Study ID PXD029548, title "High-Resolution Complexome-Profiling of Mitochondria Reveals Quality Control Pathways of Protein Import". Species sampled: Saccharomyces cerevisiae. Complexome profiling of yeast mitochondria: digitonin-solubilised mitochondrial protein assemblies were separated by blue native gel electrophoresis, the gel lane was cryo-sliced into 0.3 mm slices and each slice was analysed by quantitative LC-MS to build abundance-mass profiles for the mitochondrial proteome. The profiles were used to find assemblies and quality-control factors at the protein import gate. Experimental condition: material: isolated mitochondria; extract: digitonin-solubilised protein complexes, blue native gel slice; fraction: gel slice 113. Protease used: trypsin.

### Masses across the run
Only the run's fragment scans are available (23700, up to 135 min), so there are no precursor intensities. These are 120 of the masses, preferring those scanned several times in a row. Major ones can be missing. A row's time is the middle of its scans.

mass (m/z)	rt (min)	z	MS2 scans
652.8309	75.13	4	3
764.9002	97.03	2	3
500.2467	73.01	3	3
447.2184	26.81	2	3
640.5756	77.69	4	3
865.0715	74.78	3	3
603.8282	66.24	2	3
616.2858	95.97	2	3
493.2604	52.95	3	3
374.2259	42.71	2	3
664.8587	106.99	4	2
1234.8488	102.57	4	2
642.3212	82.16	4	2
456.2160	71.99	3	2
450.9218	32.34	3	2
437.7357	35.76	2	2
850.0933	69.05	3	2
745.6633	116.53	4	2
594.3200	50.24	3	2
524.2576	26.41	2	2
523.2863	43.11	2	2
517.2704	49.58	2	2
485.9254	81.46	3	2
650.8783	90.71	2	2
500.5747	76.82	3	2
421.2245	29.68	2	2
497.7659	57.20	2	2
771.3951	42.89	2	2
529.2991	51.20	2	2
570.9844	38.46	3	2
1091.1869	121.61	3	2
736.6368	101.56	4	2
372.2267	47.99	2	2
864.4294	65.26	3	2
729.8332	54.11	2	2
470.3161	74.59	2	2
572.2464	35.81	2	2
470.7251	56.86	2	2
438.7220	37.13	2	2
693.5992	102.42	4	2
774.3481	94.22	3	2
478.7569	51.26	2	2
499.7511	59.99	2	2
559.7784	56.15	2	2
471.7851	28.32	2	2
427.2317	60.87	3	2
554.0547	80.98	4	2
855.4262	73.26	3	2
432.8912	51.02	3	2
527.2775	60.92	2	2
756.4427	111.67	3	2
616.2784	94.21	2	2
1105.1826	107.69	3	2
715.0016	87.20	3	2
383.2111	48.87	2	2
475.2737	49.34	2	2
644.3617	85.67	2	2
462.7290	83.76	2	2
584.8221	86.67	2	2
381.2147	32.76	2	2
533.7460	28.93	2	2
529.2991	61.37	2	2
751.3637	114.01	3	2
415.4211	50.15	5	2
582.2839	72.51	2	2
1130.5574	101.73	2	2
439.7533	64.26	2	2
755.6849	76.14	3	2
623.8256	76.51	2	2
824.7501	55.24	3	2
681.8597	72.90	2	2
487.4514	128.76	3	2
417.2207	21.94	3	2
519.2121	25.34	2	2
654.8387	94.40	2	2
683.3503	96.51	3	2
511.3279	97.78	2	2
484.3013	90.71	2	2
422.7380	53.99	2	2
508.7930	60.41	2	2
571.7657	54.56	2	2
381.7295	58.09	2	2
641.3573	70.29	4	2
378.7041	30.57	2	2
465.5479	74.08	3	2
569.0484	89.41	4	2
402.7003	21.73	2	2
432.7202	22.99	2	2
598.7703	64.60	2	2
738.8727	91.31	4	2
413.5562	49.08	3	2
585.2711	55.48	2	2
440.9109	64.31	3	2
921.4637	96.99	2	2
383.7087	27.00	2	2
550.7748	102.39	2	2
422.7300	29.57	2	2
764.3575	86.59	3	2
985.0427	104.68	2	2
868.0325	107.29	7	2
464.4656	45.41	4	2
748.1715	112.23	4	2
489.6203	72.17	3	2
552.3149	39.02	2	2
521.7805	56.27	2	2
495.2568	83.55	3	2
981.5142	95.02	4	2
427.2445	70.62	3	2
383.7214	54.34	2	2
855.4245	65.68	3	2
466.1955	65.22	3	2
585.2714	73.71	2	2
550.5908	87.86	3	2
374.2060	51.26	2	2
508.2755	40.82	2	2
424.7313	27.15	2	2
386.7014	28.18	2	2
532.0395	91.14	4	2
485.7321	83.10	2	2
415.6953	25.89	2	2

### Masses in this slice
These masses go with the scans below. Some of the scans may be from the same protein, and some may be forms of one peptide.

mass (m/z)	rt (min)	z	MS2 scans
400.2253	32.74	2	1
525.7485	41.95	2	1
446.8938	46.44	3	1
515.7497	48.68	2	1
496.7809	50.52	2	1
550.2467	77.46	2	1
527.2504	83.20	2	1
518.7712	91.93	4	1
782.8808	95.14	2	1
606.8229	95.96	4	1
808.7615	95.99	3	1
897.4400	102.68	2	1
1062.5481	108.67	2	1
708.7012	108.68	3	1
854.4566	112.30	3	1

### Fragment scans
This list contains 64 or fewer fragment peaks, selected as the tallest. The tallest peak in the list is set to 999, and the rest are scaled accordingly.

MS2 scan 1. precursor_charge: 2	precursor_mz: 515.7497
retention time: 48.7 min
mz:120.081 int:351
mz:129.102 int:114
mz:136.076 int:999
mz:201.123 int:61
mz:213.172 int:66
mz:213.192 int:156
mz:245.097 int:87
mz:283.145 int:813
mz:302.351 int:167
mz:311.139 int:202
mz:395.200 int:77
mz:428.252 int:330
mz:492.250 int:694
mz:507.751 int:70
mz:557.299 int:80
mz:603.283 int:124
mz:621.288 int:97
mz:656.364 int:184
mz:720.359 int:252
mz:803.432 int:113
Putative peptide: YFVEPM(ox)TK
Confidence: very high
Alternatives: none
Protein: Increased sodium tolerance protein 2 (IST2, P38250)
Marked peaks:
mz:120.081 int:351 "immonium F"
mz:129.102 int:114 "y1-H2O"
mz:136.076 int:999 "immonium Y"
mz:201.123 int:61 "unknown"
mz:213.172 int:66 "unknown"
mz:213.192 int:156 "unknown"
mz:245.097 int:87 "PM(ox) internal"
mz:283.145 int:813 "a2"
mz:302.351 int:167 "unknown"
mz:311.139 int:202 "b2"
mz:395.200 int:77 "y3"
mz:428.252 int:330 "y4-CH4SO"
mz:492.250 int:694 "y4"
mz:507.751 int:70 "unknown"
mz:557.299 int:80 "unknown"
mz:603.283 int:124 "y5-H2O"
mz:621.288 int:97 "y5"
mz:656.364 int:184 "y6-CH4SO"
mz:720.359 int:252 "y6"
mz:803.432 int:113 "y7-CH4SO"

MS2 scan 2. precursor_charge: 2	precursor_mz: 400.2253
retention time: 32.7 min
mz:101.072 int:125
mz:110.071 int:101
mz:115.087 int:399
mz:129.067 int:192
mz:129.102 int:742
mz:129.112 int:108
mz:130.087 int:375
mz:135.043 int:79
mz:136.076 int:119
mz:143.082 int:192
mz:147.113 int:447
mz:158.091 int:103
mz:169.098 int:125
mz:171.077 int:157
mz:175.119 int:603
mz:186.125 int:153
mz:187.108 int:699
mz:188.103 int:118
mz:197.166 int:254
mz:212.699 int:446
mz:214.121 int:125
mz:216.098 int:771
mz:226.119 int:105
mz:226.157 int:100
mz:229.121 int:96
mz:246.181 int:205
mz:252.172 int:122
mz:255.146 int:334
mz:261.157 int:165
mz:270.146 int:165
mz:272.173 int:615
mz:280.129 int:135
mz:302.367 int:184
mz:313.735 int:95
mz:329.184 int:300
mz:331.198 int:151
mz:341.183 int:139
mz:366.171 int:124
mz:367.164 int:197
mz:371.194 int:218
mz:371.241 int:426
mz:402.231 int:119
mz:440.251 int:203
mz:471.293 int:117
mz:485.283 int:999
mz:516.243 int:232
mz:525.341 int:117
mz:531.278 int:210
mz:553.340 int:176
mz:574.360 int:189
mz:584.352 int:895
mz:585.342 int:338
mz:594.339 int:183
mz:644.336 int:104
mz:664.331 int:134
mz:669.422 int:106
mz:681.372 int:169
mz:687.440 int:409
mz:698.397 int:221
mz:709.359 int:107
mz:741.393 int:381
Putative peptide: TNVNVPR
Confidence: very high
Alternatives: none
Protein: Uncharacterized protein YKL023C-A (YKL023C-A, Q2V2P3)
Marked peaks:
mz:101.072 int:125 "unknown"
mz:110.071 int:101 "unknown"
mz:115.087 int:399 "unknown"
mz:129.067 int:192 "unknown"
mz:129.102 int:742 "unknown"
mz:129.112 int:108 "immonium R"
mz:130.087 int:375 "unknown"
mz:135.043 int:79 "unknown"
mz:136.076 int:119 "unknown"
mz:143.082 int:192 "unknown"
mz:147.113 int:447 "unknown"
mz:158.091 int:103 "y1-NH3"
mz:169.098 int:125 "unknown"
mz:171.077 int:157 "unknown"
mz:175.119 int:603 "y1"
mz:186.125 int:153 "unknown"
mz:187.108 int:699 "unknown"
mz:188.103 int:118 "a2"
mz:197.166 int:254 "unknown"
mz:212.699 int:446 "unknown"
mz:214.121 int:125 "unknown"
mz:216.098 int:771 "b2"
mz:226.119 int:105 "unknown"
mz:226.157 int:100 "unknown"
mz:229.121 int:96 "unknown"
mz:246.181 int:205 "unknown"
mz:252.172 int:122 "unknown"
mz:255.146 int:334 "y2-NH3"
mz:261.157 int:165 "unknown"
mz:270.146 int:165 "unknown"
mz:272.173 int:615 "y2"
mz:280.129 int:135 "unknown"
mz:302.367 int:184 "unknown"
mz:313.735 int:95 "unknown"
mz:329.184 int:300 "unknown"
mz:331.198 int:151 "unknown"
mz:341.183 int:139 "unknown"
mz:366.171 int:124 "unknown"
mz:367.164 int:197 "unknown"
mz:371.194 int:218 "unknown"
mz:371.241 int:426 "y3"
mz:402.231 int:119 "unknown"
mz:440.251 int:203 "unknown"
mz:471.293 int:117 "unknown"
mz:485.283 int:999 "y4"
mz:516.243 int:232 "unknown"
mz:525.341 int:117 "unknown"
mz:531.278 int:210 "unknown"
mz:553.340 int:176 "unknown"
mz:574.360 int:189 "unknown"
mz:584.352 int:895 "y5"
mz:585.342 int:338 "unknown"
mz:594.339 int:183 "unknown"
mz:644.336 int:104 "unknown"
mz:664.331 int:134 "unknown"
mz:669.422 int:106 "unknown"
mz:681.372 int:169 "y6-NH3"
mz:687.440 int:409 "unknown"
mz:698.397 int:221 "y6"
mz:709.359 int:107 "unknown"
mz:741.393 int:381 "unknown"

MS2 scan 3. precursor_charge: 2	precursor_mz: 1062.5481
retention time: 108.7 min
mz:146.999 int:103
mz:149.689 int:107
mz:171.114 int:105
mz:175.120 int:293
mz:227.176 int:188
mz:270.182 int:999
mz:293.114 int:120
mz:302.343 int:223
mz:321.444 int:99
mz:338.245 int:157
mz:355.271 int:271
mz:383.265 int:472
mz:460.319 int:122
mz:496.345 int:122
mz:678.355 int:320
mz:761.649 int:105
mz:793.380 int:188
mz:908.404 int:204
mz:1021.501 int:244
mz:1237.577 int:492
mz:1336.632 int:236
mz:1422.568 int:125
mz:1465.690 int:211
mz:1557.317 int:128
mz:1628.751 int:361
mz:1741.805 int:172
Putative peptide: LGVLIYEVSELDDQFIDR
Confidence: very high
Alternatives: none
Protein: Sphingolipid long chain base-responsive protein PIL1 (PIL1, P53252)
Marked peaks:
mz:146.999 int:103 "unknown"
mz:149.689 int:107 "unknown"
mz:171.114 int:105 "b2"
mz:175.120 int:293 "y1"
mz:227.176 int:188 "LI internal"
mz:270.182 int:999 "b3"
mz:293.114 int:120 "YE internal"
mz:302.343 int:223 "unknown"
mz:321.444 int:99 "unknown"
mz:338.245 int:157 "unknown"
mz:355.271 int:271 "a4"
mz:383.265 int:472 "b4"
mz:460.319 int:122 "unknown"
mz:496.345 int:122 "b5"
mz:678.355 int:320 "y5"
mz:761.649 int:105 "unknown"
mz:793.380 int:188 "y6"
mz:908.404 int:204 "y7"
mz:1021.501 int:244 "y8"
mz:1237.577 int:492 "y10"
mz:1336.632 int:236 "y11"
mz:1422.568 int:125 "unknown"
mz:1465.690 int:211 "y12"
mz:1557.317 int:128 "unknown"
mz:1628.751 int:361 "y13"
mz:1741.805 int:172 "y14"

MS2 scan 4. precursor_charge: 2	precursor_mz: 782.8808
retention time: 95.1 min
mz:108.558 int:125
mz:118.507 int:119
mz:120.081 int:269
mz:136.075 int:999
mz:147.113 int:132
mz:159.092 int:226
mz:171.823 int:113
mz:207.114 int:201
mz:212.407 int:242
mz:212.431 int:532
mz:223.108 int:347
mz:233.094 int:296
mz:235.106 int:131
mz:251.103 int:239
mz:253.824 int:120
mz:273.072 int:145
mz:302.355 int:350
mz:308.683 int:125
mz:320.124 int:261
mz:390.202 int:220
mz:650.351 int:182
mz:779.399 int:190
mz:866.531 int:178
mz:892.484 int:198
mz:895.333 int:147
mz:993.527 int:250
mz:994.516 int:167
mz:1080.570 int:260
Putative peptide: YSSFSTIEFLQDK
Confidence: very high
Alternatives: none
Protein: Increased sodium tolerance protein 2 (IST2, P38250)
Marked peaks:
mz:108.558 int:125 "unknown"
mz:118.507 int:119 "unknown"
mz:120.081 int:269 "immonium F"
mz:136.075 int:999 "immonium Y"
mz:147.113 int:132 "y1"
mz:159.092 int:226 "unknown"
mz:171.823 int:113 "unknown"
mz:207.114 int:201 "unknown"
mz:212.407 int:242 "unknown"
mz:212.431 int:532 "unknown"
mz:223.108 int:347 "a2"
mz:233.094 int:296 "b2-H2O"
mz:235.106 int:131 "unknown"
mz:251.103 int:239 "b2"
mz:253.824 int:120 "unknown"
mz:273.072 int:145 "unknown"
mz:302.355 int:350 "unknown"
mz:308.683 int:125 "unknown"
mz:320.124 int:261 "b3-H2O"
mz:390.202 int:220 "y3"
mz:650.351 int:182 "y5"
mz:779.399 int:190 "y6"
mz:866.531 int:178 "unknown"
mz:892.484 int:198 "y7"
mz:895.333 int:147 "unknown"
mz:993.527 int:250 "y8"
mz:994.516 int:167 "unknown"
mz:1080.570 int:260 "y9"

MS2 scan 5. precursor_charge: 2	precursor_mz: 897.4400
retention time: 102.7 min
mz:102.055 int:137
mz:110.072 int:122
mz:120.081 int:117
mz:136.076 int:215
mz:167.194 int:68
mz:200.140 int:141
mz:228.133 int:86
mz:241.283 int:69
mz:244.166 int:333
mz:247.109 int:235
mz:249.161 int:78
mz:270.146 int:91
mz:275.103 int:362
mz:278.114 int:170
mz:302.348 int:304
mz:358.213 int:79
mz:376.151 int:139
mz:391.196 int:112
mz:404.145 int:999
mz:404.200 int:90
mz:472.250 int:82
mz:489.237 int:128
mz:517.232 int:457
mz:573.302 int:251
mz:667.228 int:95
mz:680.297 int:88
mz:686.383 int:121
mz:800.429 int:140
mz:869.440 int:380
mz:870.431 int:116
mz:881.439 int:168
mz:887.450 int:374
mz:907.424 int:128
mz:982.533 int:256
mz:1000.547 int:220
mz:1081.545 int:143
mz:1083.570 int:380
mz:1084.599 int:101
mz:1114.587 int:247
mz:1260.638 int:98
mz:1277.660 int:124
Putative peptide: (pyro)-QYELYNLSNLTNNPK
Confidence: very high
Alternatives: none
Protein: Increased sodium tolerance protein 2 (IST2, P38250)
Marked peaks:
mz:102.055 int:137 "immonium E"
mz:110.072 int:122 "unknown"
mz:120.081 int:117 "unknown"
mz:136.076 int:215 "immonium Y"
mz:167.194 int:68 "unknown"
mz:200.140 int:141 "NL-CO internal"
mz:228.133 int:86 "NL internal"
mz:241.283 int:69 "unknown"
mz:244.166 int:333 "y2"
mz:247.109 int:235 "a2"
mz:249.161 int:78 "unknown"
mz:270.146 int:91 "unknown"
mz:275.103 int:362 "b2"
mz:278.114 int:170 "YN internal"
mz:302.348 int:304 "unknown"
mz:358.213 int:79 "y3"
mz:376.151 int:139 "a3"
mz:391.196 int:112 "LYN internal"
mz:404.145 int:999 "b3"
mz:404.200 int:90 "unknown"
mz:472.250 int:82 "y4"
mz:489.237 int:128 "a4"
mz:517.232 int:457 "b4"
mz:573.302 int:251 "y5"
mz:667.228 int:95 "unknown"
mz:680.297 int:88 "b5"
mz:686.383 int:121 "y6"
mz:800.429 int:140 "y7"
mz:869.440 int:380 "y8-H2O"
mz:870.431 int:116 "y8-NH3"
mz:881.439 int:168 "unknown"
mz:887.450 int:374 "y8"
mz:907.424 int:128 "b7"
mz:982.533 int:256 "y9-H2O"
mz:1000.547 int:220 "y9"
mz:1081.545 int:143 "unknown"
mz:1083.570 int:380 "unknown"
mz:1084.599 int:101 "unknown"
mz:1114.587 int:247 "y10"
mz:1260.638 int:98 "y11-NH3"
mz:1277.660 int:124 "y11"

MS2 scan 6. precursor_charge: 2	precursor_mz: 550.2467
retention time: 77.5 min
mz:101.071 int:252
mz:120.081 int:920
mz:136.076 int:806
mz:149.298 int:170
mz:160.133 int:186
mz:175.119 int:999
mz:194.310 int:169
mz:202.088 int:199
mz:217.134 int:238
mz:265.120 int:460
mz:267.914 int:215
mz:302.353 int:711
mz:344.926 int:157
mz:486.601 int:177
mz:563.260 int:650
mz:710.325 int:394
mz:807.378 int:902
Putative peptide: YEPFWSDR
Confidence: very high
Alternatives: none
Protein: Increased sodium tolerance protein 2 (IST2, P38250)
Marked peaks:
mz:101.071 int:252 "unknown"
mz:120.081 int:920 "immonium F"
mz:136.076 int:806 "immonium Y"
mz:149.298 int:170 "unknown"
mz:160.133 int:186 "unknown"
mz:175.119 int:999 "y1"
mz:194.310 int:169 "unknown"
mz:202.088 int:199 "unknown"
mz:217.134 int:238 "unknown"
mz:265.120 int:460 "a2"
mz:267.914 int:215 "unknown"
mz:302.353 int:711 "unknown"
mz:344.926 int:157 "unknown"
mz:486.601 int:177 "unknown"
mz:563.260 int:650 "y4"
mz:710.325 int:394 "y5"
mz:807.378 int:902 "y6"

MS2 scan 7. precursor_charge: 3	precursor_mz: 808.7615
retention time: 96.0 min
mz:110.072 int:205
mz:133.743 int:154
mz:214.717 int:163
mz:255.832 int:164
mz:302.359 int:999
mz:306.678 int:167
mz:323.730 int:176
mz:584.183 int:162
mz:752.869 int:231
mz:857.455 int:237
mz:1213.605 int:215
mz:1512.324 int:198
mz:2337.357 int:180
Putative peptide: LNIHSIIEPGHDLQTSYAFIR
Confidence: low
Alternatives: none
Protein: Increased sodium tolerance protein 2 (IST2, P38250), if the peptide is right
Marked peaks:
mz:110.072 int:205 "immonium H"
mz:133.743 int:154 "unknown"
mz:214.717 int:163 "unknown"
mz:255.832 int:164 "unknown"
mz:302.359 int:999 "unknown"
mz:306.678 int:167 "unknown"
mz:323.730 int:176 "unknown"
mz:584.183 int:162 "unknown"
mz:752.869 int:231 "y13++"
mz:857.455 int:237 "y7"
mz:1213.605 int:215 "y10"
mz:1512.324 int:198 "unknown"
mz:2337.357 int:180 "unknown"

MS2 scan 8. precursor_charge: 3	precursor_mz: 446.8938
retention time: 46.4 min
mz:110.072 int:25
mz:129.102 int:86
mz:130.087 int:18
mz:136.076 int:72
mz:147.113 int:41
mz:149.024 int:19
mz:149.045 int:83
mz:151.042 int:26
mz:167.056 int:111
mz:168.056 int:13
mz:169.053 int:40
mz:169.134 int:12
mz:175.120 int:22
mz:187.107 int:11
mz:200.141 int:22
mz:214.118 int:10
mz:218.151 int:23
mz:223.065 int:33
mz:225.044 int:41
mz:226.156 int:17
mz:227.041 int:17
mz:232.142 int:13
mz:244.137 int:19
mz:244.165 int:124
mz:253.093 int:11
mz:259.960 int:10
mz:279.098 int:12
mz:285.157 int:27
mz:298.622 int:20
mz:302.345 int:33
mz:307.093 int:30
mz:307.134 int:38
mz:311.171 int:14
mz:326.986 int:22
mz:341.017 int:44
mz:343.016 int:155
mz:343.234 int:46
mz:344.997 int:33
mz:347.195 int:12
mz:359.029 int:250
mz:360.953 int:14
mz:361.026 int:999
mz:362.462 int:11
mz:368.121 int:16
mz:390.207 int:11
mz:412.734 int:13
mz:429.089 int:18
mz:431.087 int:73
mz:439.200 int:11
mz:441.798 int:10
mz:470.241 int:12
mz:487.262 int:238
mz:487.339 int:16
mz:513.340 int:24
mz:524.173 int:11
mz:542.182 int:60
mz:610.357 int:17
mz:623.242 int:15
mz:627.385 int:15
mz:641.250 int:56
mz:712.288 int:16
Putative peptide: SSHDDVANGIVPK
Confidence: high
Alternatives: none
Protein: Increased sodium tolerance protein 2 (IST2, P38250)
Marked peaks:
mz:110.072 int:25 "immonium H"
mz:129.102 int:86 "y1-H2O"
mz:130.087 int:18 "y1-NH3"
mz:136.076 int:72 "unknown"
mz:147.113 int:41 "y1"
mz:149.024 int:19 "unknown"
mz:149.045 int:83 "unknown"
mz:151.042 int:26 "unknown"
mz:167.056 int:111 "unknown"
mz:168.056 int:13 "unknown"
mz:169.053 int:40 "unknown"
mz:169.134 int:12 "unknown"
mz:175.120 int:22 "unknown"
mz:187.107 int:11 "unknown"
mz:200.141 int:22 "unknown"
mz:214.118 int:10 "unknown"
mz:218.151 int:23 "unknown"
mz:223.065 int:33 "unknown"
mz:225.044 int:41 "unknown"
mz:226.156 int:17 "y2-H2O"
mz:227.041 int:17 "unknown"
mz:232.142 int:13 "unknown"
mz:244.137 int:19 "unknown"
mz:244.165 int:124 "y2"
mz:253.093 int:11 "unknown"
mz:259.960 int:10 "unknown"
mz:279.098 int:12 "unknown"
mz:285.157 int:27 "unknown"
mz:298.622 int:20 "unknown"
mz:302.345 int:33 "unknown"
mz:307.093 int:30 "unknown"
mz:307.134 int:38 "unknown"
mz:311.171 int:14 "unknown"
mz:326.986 int:22 "unknown"
mz:341.017 int:44 "unknown"
mz:343.016 int:155 "unknown"
mz:343.234 int:46 "y3"
mz:344.997 int:33 "unknown"
mz:347.195 int:12 "unknown"
mz:359.029 int:250 "unknown"
mz:360.953 int:14 "unknown"
mz:361.026 int:999 "unknown"
mz:362.462 int:11 "unknown"
mz:368.121 int:16 "unknown"
mz:390.207 int:11 "unknown"
mz:412.734 int:13 "unknown"
mz:429.089 int:18 "unknown"
mz:431.087 int:73 "unknown"
mz:439.200 int:11 "unknown"
mz:441.798 int:10 "unknown"
mz:470.241 int:12 "unknown"
mz:487.262 int:238 "unknown"
mz:487.339 int:16 "unknown"
mz:513.340 int:24 "y5"
mz:524.173 int:11 "b5-H2O"
mz:542.182 int:60 "b5"
mz:610.357 int:17 "y6-NH3"
mz:623.242 int:15 "b6-H2O"
mz:627.385 int:15 "y6"
mz:641.250 int:56 "b6"
mz:712.288 int:16 "b7"

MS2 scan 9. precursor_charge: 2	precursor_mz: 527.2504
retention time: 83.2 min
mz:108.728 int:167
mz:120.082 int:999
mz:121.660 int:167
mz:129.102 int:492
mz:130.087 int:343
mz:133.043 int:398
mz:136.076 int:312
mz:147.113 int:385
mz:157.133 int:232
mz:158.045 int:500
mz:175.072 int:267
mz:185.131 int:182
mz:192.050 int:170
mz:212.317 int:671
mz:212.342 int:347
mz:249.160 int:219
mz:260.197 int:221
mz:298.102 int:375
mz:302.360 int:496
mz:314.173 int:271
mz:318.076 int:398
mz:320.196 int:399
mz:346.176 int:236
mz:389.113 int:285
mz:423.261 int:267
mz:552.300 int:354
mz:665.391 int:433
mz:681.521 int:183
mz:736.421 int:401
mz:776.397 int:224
Putative peptide: (fo)-EC(cam)AIEYLK
Confidence: high
Alternatives: none
Protein: Mitochondrial outer membrane protein OM14 (OM14, P38325)
Marked peaks:
mz:108.728 int:167 "unknown"
mz:120.082 int:999 "unknown"
mz:121.660 int:167 "unknown"
mz:129.102 int:492 "y1-H2O"
mz:130.087 int:343 "y1-NH3"
mz:133.043 int:398 "immonium C(cam)"
mz:136.076 int:312 "immonium Y"
mz:147.113 int:385 "y1"
mz:157.133 int:232 "unknown"
mz:158.045 int:500 "b1"
mz:175.072 int:267 "unknown"
mz:185.131 int:182 "unknown"
mz:192.050 int:170 "unknown"
mz:212.317 int:671 "unknown"
mz:212.342 int:347 "unknown"
mz:249.160 int:219 "unknown"
mz:260.197 int:221 "y2"
mz:298.102 int:375 "unknown"
mz:302.360 int:496 "unknown"
mz:314.173 int:271 "AIE internal"
mz:318.076 int:398 "b2"
mz:320.196 int:399 "unknown"
mz:346.176 int:236 "unknown"
mz:389.113 int:285 "b3"
mz:423.261 int:267 "y3"
mz:552.300 int:354 "y4"
mz:665.391 int:433 "y5"
mz:681.521 int:183 "unknown"
mz:736.421 int:401 "y6"
mz:776.397 int:224 "unknown"

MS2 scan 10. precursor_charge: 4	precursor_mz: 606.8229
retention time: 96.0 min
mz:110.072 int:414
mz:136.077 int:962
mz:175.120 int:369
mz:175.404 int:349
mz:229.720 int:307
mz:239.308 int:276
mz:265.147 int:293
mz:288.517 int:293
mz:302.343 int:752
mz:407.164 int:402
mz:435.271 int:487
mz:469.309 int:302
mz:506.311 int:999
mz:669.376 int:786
Putative peptide: LNIHSIIEPGHDLQTSYAFIR
Confidence: low
Alternatives: none
Protein: Increased sodium tolerance protein 2 (IST2, P38250), if the peptide is right
Marked peaks:
mz:110.072 int:414 "immonium H"
mz:136.077 int:962 "immonium Y"
mz:175.120 int:369 "y1"
mz:175.404 int:349 "unknown"
mz:229.720 int:307 "unknown"
mz:239.308 int:276 "unknown"
mz:265.147 int:293 "unknown"
mz:288.517 int:293 "unknown"
mz:302.343 int:752 "unknown"
mz:407.164 int:402 "unknown"
mz:435.271 int:487 "y3"
mz:469.309 int:302 "unknown"
mz:506.311 int:999 "y4"
mz:669.376 int:786 "y5"

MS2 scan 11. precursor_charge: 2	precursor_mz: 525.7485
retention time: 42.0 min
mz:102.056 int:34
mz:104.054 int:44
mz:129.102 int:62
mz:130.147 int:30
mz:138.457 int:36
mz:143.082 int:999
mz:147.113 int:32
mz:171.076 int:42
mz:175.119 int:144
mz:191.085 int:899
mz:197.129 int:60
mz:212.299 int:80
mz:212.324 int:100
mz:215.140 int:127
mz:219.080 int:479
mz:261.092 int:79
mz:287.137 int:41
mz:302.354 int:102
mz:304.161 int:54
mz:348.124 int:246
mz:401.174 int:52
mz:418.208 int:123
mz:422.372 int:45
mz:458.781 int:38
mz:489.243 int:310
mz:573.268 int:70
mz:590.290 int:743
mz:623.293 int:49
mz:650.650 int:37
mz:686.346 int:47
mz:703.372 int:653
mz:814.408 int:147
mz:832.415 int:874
Putative peptide: SMELTANER
Confidence: very high
Alternatives: none
Protein: Sphingolipid long chain base-responsive protein PIL1 (PIL1, P53252)
Marked peaks:
mz:102.056 int:34 "immonium E"
mz:104.054 int:44 "immonium M"
mz:129.102 int:62 "unknown"
mz:130.147 int:30 "unknown"
mz:138.457 int:36 "unknown"
mz:143.082 int:999 "unknown"
mz:147.113 int:32 "unknown"
mz:171.076 int:42 "unknown"
mz:175.119 int:144 "y1"
mz:191.085 int:899 "a2"
mz:197.129 int:60 "LT-H2O internal"
mz:212.299 int:80 "unknown"
mz:212.324 int:100 "unknown"
mz:215.140 int:127 "LT internal"
mz:219.080 int:479 "b2"
mz:261.092 int:79 "ME internal"
mz:287.137 int:41 "y2-NH3"
mz:302.354 int:102 "unknown"
mz:304.161 int:54 "y2"
mz:348.124 int:246 "b3"
mz:401.174 int:52 "y3-NH3"
mz:418.208 int:123 "y3"
mz:422.372 int:45 "unknown"
mz:458.781 int:38 "unknown"
mz:489.243 int:310 "y4"
mz:573.268 int:70 "y5-NH3"
mz:590.290 int:743 "y5"
mz:623.293 int:49 "unknown"
mz:650.650 int:37 "unknown"
mz:686.346 int:47 "y6-NH3"
mz:703.372 int:653 "y6"
mz:814.408 int:147 "y7-H2O"
mz:832.415 int:874 "y7"

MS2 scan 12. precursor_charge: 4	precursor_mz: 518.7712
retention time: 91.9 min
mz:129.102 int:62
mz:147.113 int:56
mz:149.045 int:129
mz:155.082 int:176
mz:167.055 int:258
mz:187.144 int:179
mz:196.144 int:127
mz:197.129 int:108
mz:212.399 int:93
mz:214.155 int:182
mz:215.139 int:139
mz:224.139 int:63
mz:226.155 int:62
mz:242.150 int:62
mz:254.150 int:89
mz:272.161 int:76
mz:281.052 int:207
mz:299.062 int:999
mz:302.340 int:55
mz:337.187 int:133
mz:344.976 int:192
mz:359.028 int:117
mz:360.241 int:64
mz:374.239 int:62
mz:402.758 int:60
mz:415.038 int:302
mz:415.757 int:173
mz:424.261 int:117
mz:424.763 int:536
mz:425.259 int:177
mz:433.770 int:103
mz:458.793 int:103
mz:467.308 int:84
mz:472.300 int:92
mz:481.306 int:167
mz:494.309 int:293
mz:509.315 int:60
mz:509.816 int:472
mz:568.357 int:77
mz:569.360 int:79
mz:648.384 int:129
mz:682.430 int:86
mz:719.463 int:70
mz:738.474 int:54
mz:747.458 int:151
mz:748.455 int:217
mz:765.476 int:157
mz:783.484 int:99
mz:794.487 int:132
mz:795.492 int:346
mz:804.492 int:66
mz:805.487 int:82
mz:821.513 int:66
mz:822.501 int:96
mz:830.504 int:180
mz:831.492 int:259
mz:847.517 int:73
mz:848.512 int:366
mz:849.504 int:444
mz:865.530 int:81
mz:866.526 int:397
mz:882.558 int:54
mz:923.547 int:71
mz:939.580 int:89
Putative peptide: none found

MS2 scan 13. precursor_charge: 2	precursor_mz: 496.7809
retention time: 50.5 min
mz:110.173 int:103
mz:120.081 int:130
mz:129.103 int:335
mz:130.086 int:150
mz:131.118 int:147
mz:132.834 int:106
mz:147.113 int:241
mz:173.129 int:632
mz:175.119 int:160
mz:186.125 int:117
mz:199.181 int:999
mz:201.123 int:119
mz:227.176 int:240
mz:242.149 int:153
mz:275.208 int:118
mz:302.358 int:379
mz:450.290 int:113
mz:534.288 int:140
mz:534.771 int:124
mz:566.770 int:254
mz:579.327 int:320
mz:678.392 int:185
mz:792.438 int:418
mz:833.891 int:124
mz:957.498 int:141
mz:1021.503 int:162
Putative peptide: SLNVEFKR
Confidence: very high
Alternatives: none
Protein: Increased sodium tolerance protein 2 (IST2, P38250)
Marked peaks:
mz:110.173 int:103 "unknown"
mz:120.081 int:130 "immonium F"
mz:129.103 int:335 "unknown"
mz:130.086 int:150 "unknown"
mz:131.118 int:147 "unknown"
mz:132.834 int:106 "unknown"
mz:147.113 int:241 "unknown"
mz:173.129 int:632 "a2"
mz:175.119 int:160 "y1"
mz:186.125 int:117 "unknown"
mz:199.181 int:999 "unknown"
mz:201.123 int:119 "b2"
mz:227.176 int:240 "unknown"
mz:242.149 int:153 "unknown"
mz:275.208 int:118 "unknown"
mz:302.358 int:379 "unknown"
mz:450.290 int:113 "y3"
mz:534.288 int:140 "unknown"
mz:534.771 int:124 "unknown"
mz:566.770 int:254 "unknown"
mz:579.327 int:320 "y4"
mz:678.392 int:185 "y5"
mz:792.438 int:418 "y6"
mz:833.891 int:124 "unknown"
mz:957.498 int:141 "unknown"
mz:1021.503 int:162 "unknown"

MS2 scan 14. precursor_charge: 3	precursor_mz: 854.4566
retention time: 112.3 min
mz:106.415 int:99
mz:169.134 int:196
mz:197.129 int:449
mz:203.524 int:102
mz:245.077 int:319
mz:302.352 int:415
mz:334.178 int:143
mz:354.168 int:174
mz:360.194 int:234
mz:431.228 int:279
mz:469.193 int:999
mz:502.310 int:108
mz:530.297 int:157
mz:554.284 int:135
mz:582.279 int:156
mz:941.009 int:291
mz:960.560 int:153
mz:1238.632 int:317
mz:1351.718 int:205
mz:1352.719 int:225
Putative peptide: (pyro)-QIEDLVPVYAVLDYTNSEIIKR
Confidence: high
Alternatives: none
Protein: Acetolactate synthase small subunit, mitochondrial (ILV6, P25605)
Marked peaks:
mz:106.415 int:99 "unknown"
mz:169.134 int:196 "unknown"
mz:197.129 int:449 "a2"
mz:203.524 int:102 "unknown"
mz:245.077 int:319 "ED internal"
mz:302.352 int:415 "unknown"
mz:334.178 int:143 "VYA internal"
mz:354.168 int:174 "b3"
mz:360.194 int:234 "PVY internal"
mz:431.228 int:279 "PVYA internal"
mz:469.193 int:999 "b4"
mz:502.310 int:108 "unknown"
mz:530.297 int:157 "PVYAV internal"
mz:554.284 int:135 "a5"
mz:582.279 int:156 "b5"
mz:941.009 int:291 "y16++"
mz:960.560 int:153 "y8"
mz:1238.632 int:317 "y10"
mz:1351.718 int:205 "y11"
mz:1352.719 int:225 "y11 isotope"

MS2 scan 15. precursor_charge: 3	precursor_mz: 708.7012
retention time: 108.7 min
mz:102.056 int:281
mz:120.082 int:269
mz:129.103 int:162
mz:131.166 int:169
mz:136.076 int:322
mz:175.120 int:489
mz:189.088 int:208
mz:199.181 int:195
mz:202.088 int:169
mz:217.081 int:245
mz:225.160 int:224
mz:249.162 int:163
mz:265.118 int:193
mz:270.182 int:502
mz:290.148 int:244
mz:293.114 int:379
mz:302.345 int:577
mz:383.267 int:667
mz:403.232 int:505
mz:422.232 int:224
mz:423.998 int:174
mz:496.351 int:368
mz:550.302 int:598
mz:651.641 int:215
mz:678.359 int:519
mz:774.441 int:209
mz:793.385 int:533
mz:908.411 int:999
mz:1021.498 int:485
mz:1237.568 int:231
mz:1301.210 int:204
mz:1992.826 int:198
Same neutral mass as scan 3, at another charge and at about the same time. The peaks in common include that scan's b4, b5, y1, y5, y6, y7, y8 and y10.
Putative peptide: LGVLIYEVSELDDQFIDR
Confidence: very high
Alternatives: none
Protein: Sphingolipid long chain base-responsive protein PIL1 (PIL1, P53252)
Marked peaks:
mz:102.056 int:281 "immonium E"
mz:120.082 int:269 "immonium F"
mz:129.103 int:162 "unknown"
mz:131.166 int:169 "unknown"
mz:136.076 int:322 "immonium Y"
mz:175.120 int:489 "y1"
mz:189.088 int:208 "SE-CO internal"
mz:199.181 int:195 "unknown"
mz:202.088 int:169 "unknown"
mz:217.081 int:245 "SE internal"
mz:225.160 int:224 "unknown"
mz:249.162 int:163 "unknown"
mz:265.118 int:193 "YE-CO internal"
mz:270.182 int:502 "b3"
mz:290.148 int:244 "y2"
mz:293.114 int:379 "YE internal"
mz:302.345 int:577 "unknown"
mz:383.267 int:667 "b4"
mz:403.232 int:505 "y3"
mz:422.232 int:224 "unknown"
mz:423.998 int:174 "unknown"
mz:496.351 int:368 "b5"
mz:550.302 int:598 "y4"
mz:651.641 int:215 "unknown"
mz:678.359 int:519 "y5"
mz:774.441 int:209 "unknown"
mz:793.385 int:533 "y6"
mz:908.411 int:999 "y7"
mz:1021.498 int:485 "y8"
mz:1237.568 int:231 "y10"
mz:1301.210 int:204 "unknown"
mz:1992.826 int:198 "unknown"

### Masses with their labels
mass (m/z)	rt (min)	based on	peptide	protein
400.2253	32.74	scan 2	TNVNVPR	YKL023C-A
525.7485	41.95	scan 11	SMELTANER	PIL1
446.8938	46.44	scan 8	SSHDDVANGIVPK	IST2
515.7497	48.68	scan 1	YFVEPM(ox)TK	IST2
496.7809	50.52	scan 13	SLNVEFKR	IST2
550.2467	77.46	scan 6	YEPFWSDR	IST2
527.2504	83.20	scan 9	(fo)-EC(cam)AIEYLK	OM14
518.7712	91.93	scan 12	unknown	-
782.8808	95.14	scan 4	YSSFSTIEFLQDK	IST2
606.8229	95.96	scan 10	LNIHSIIEPGHDLQTSYAFIR (uncertain)	IST2, if the peptide is right
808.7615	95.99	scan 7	LNIHSIIEPGHDLQTSYAFIR (uncertain)	IST2, if the peptide is right
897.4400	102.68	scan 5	(pyro)-QYELYNLSNLTNNPK	IST2
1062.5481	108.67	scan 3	LGVLIYEVSELDDQFIDR	PIL1
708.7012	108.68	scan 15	LGVLIYEVSELDDQFIDR	PIL1
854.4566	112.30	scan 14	(pyro)-QIEDLVPVYAVLDYTNSEIIKR	ILV6

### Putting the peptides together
- Scans 1, 4, 5, 6, 8 and 13: 6 peptides of Increased sodium tolerance protein 2 (IST2, P38250). These scans cover residues 26-33, 105-119, 177-184, 188-200, 277-284 and 590-602 of its 946 residues. Scans 7 and 10 may belong here too.
- Scans 3, 11 and 15: 2 peptides of Sphingolipid long chain base-responsive protein PIL1 (PIL1, P53252). These scans cover residues 71-79 and 104-121 of its 339 residues.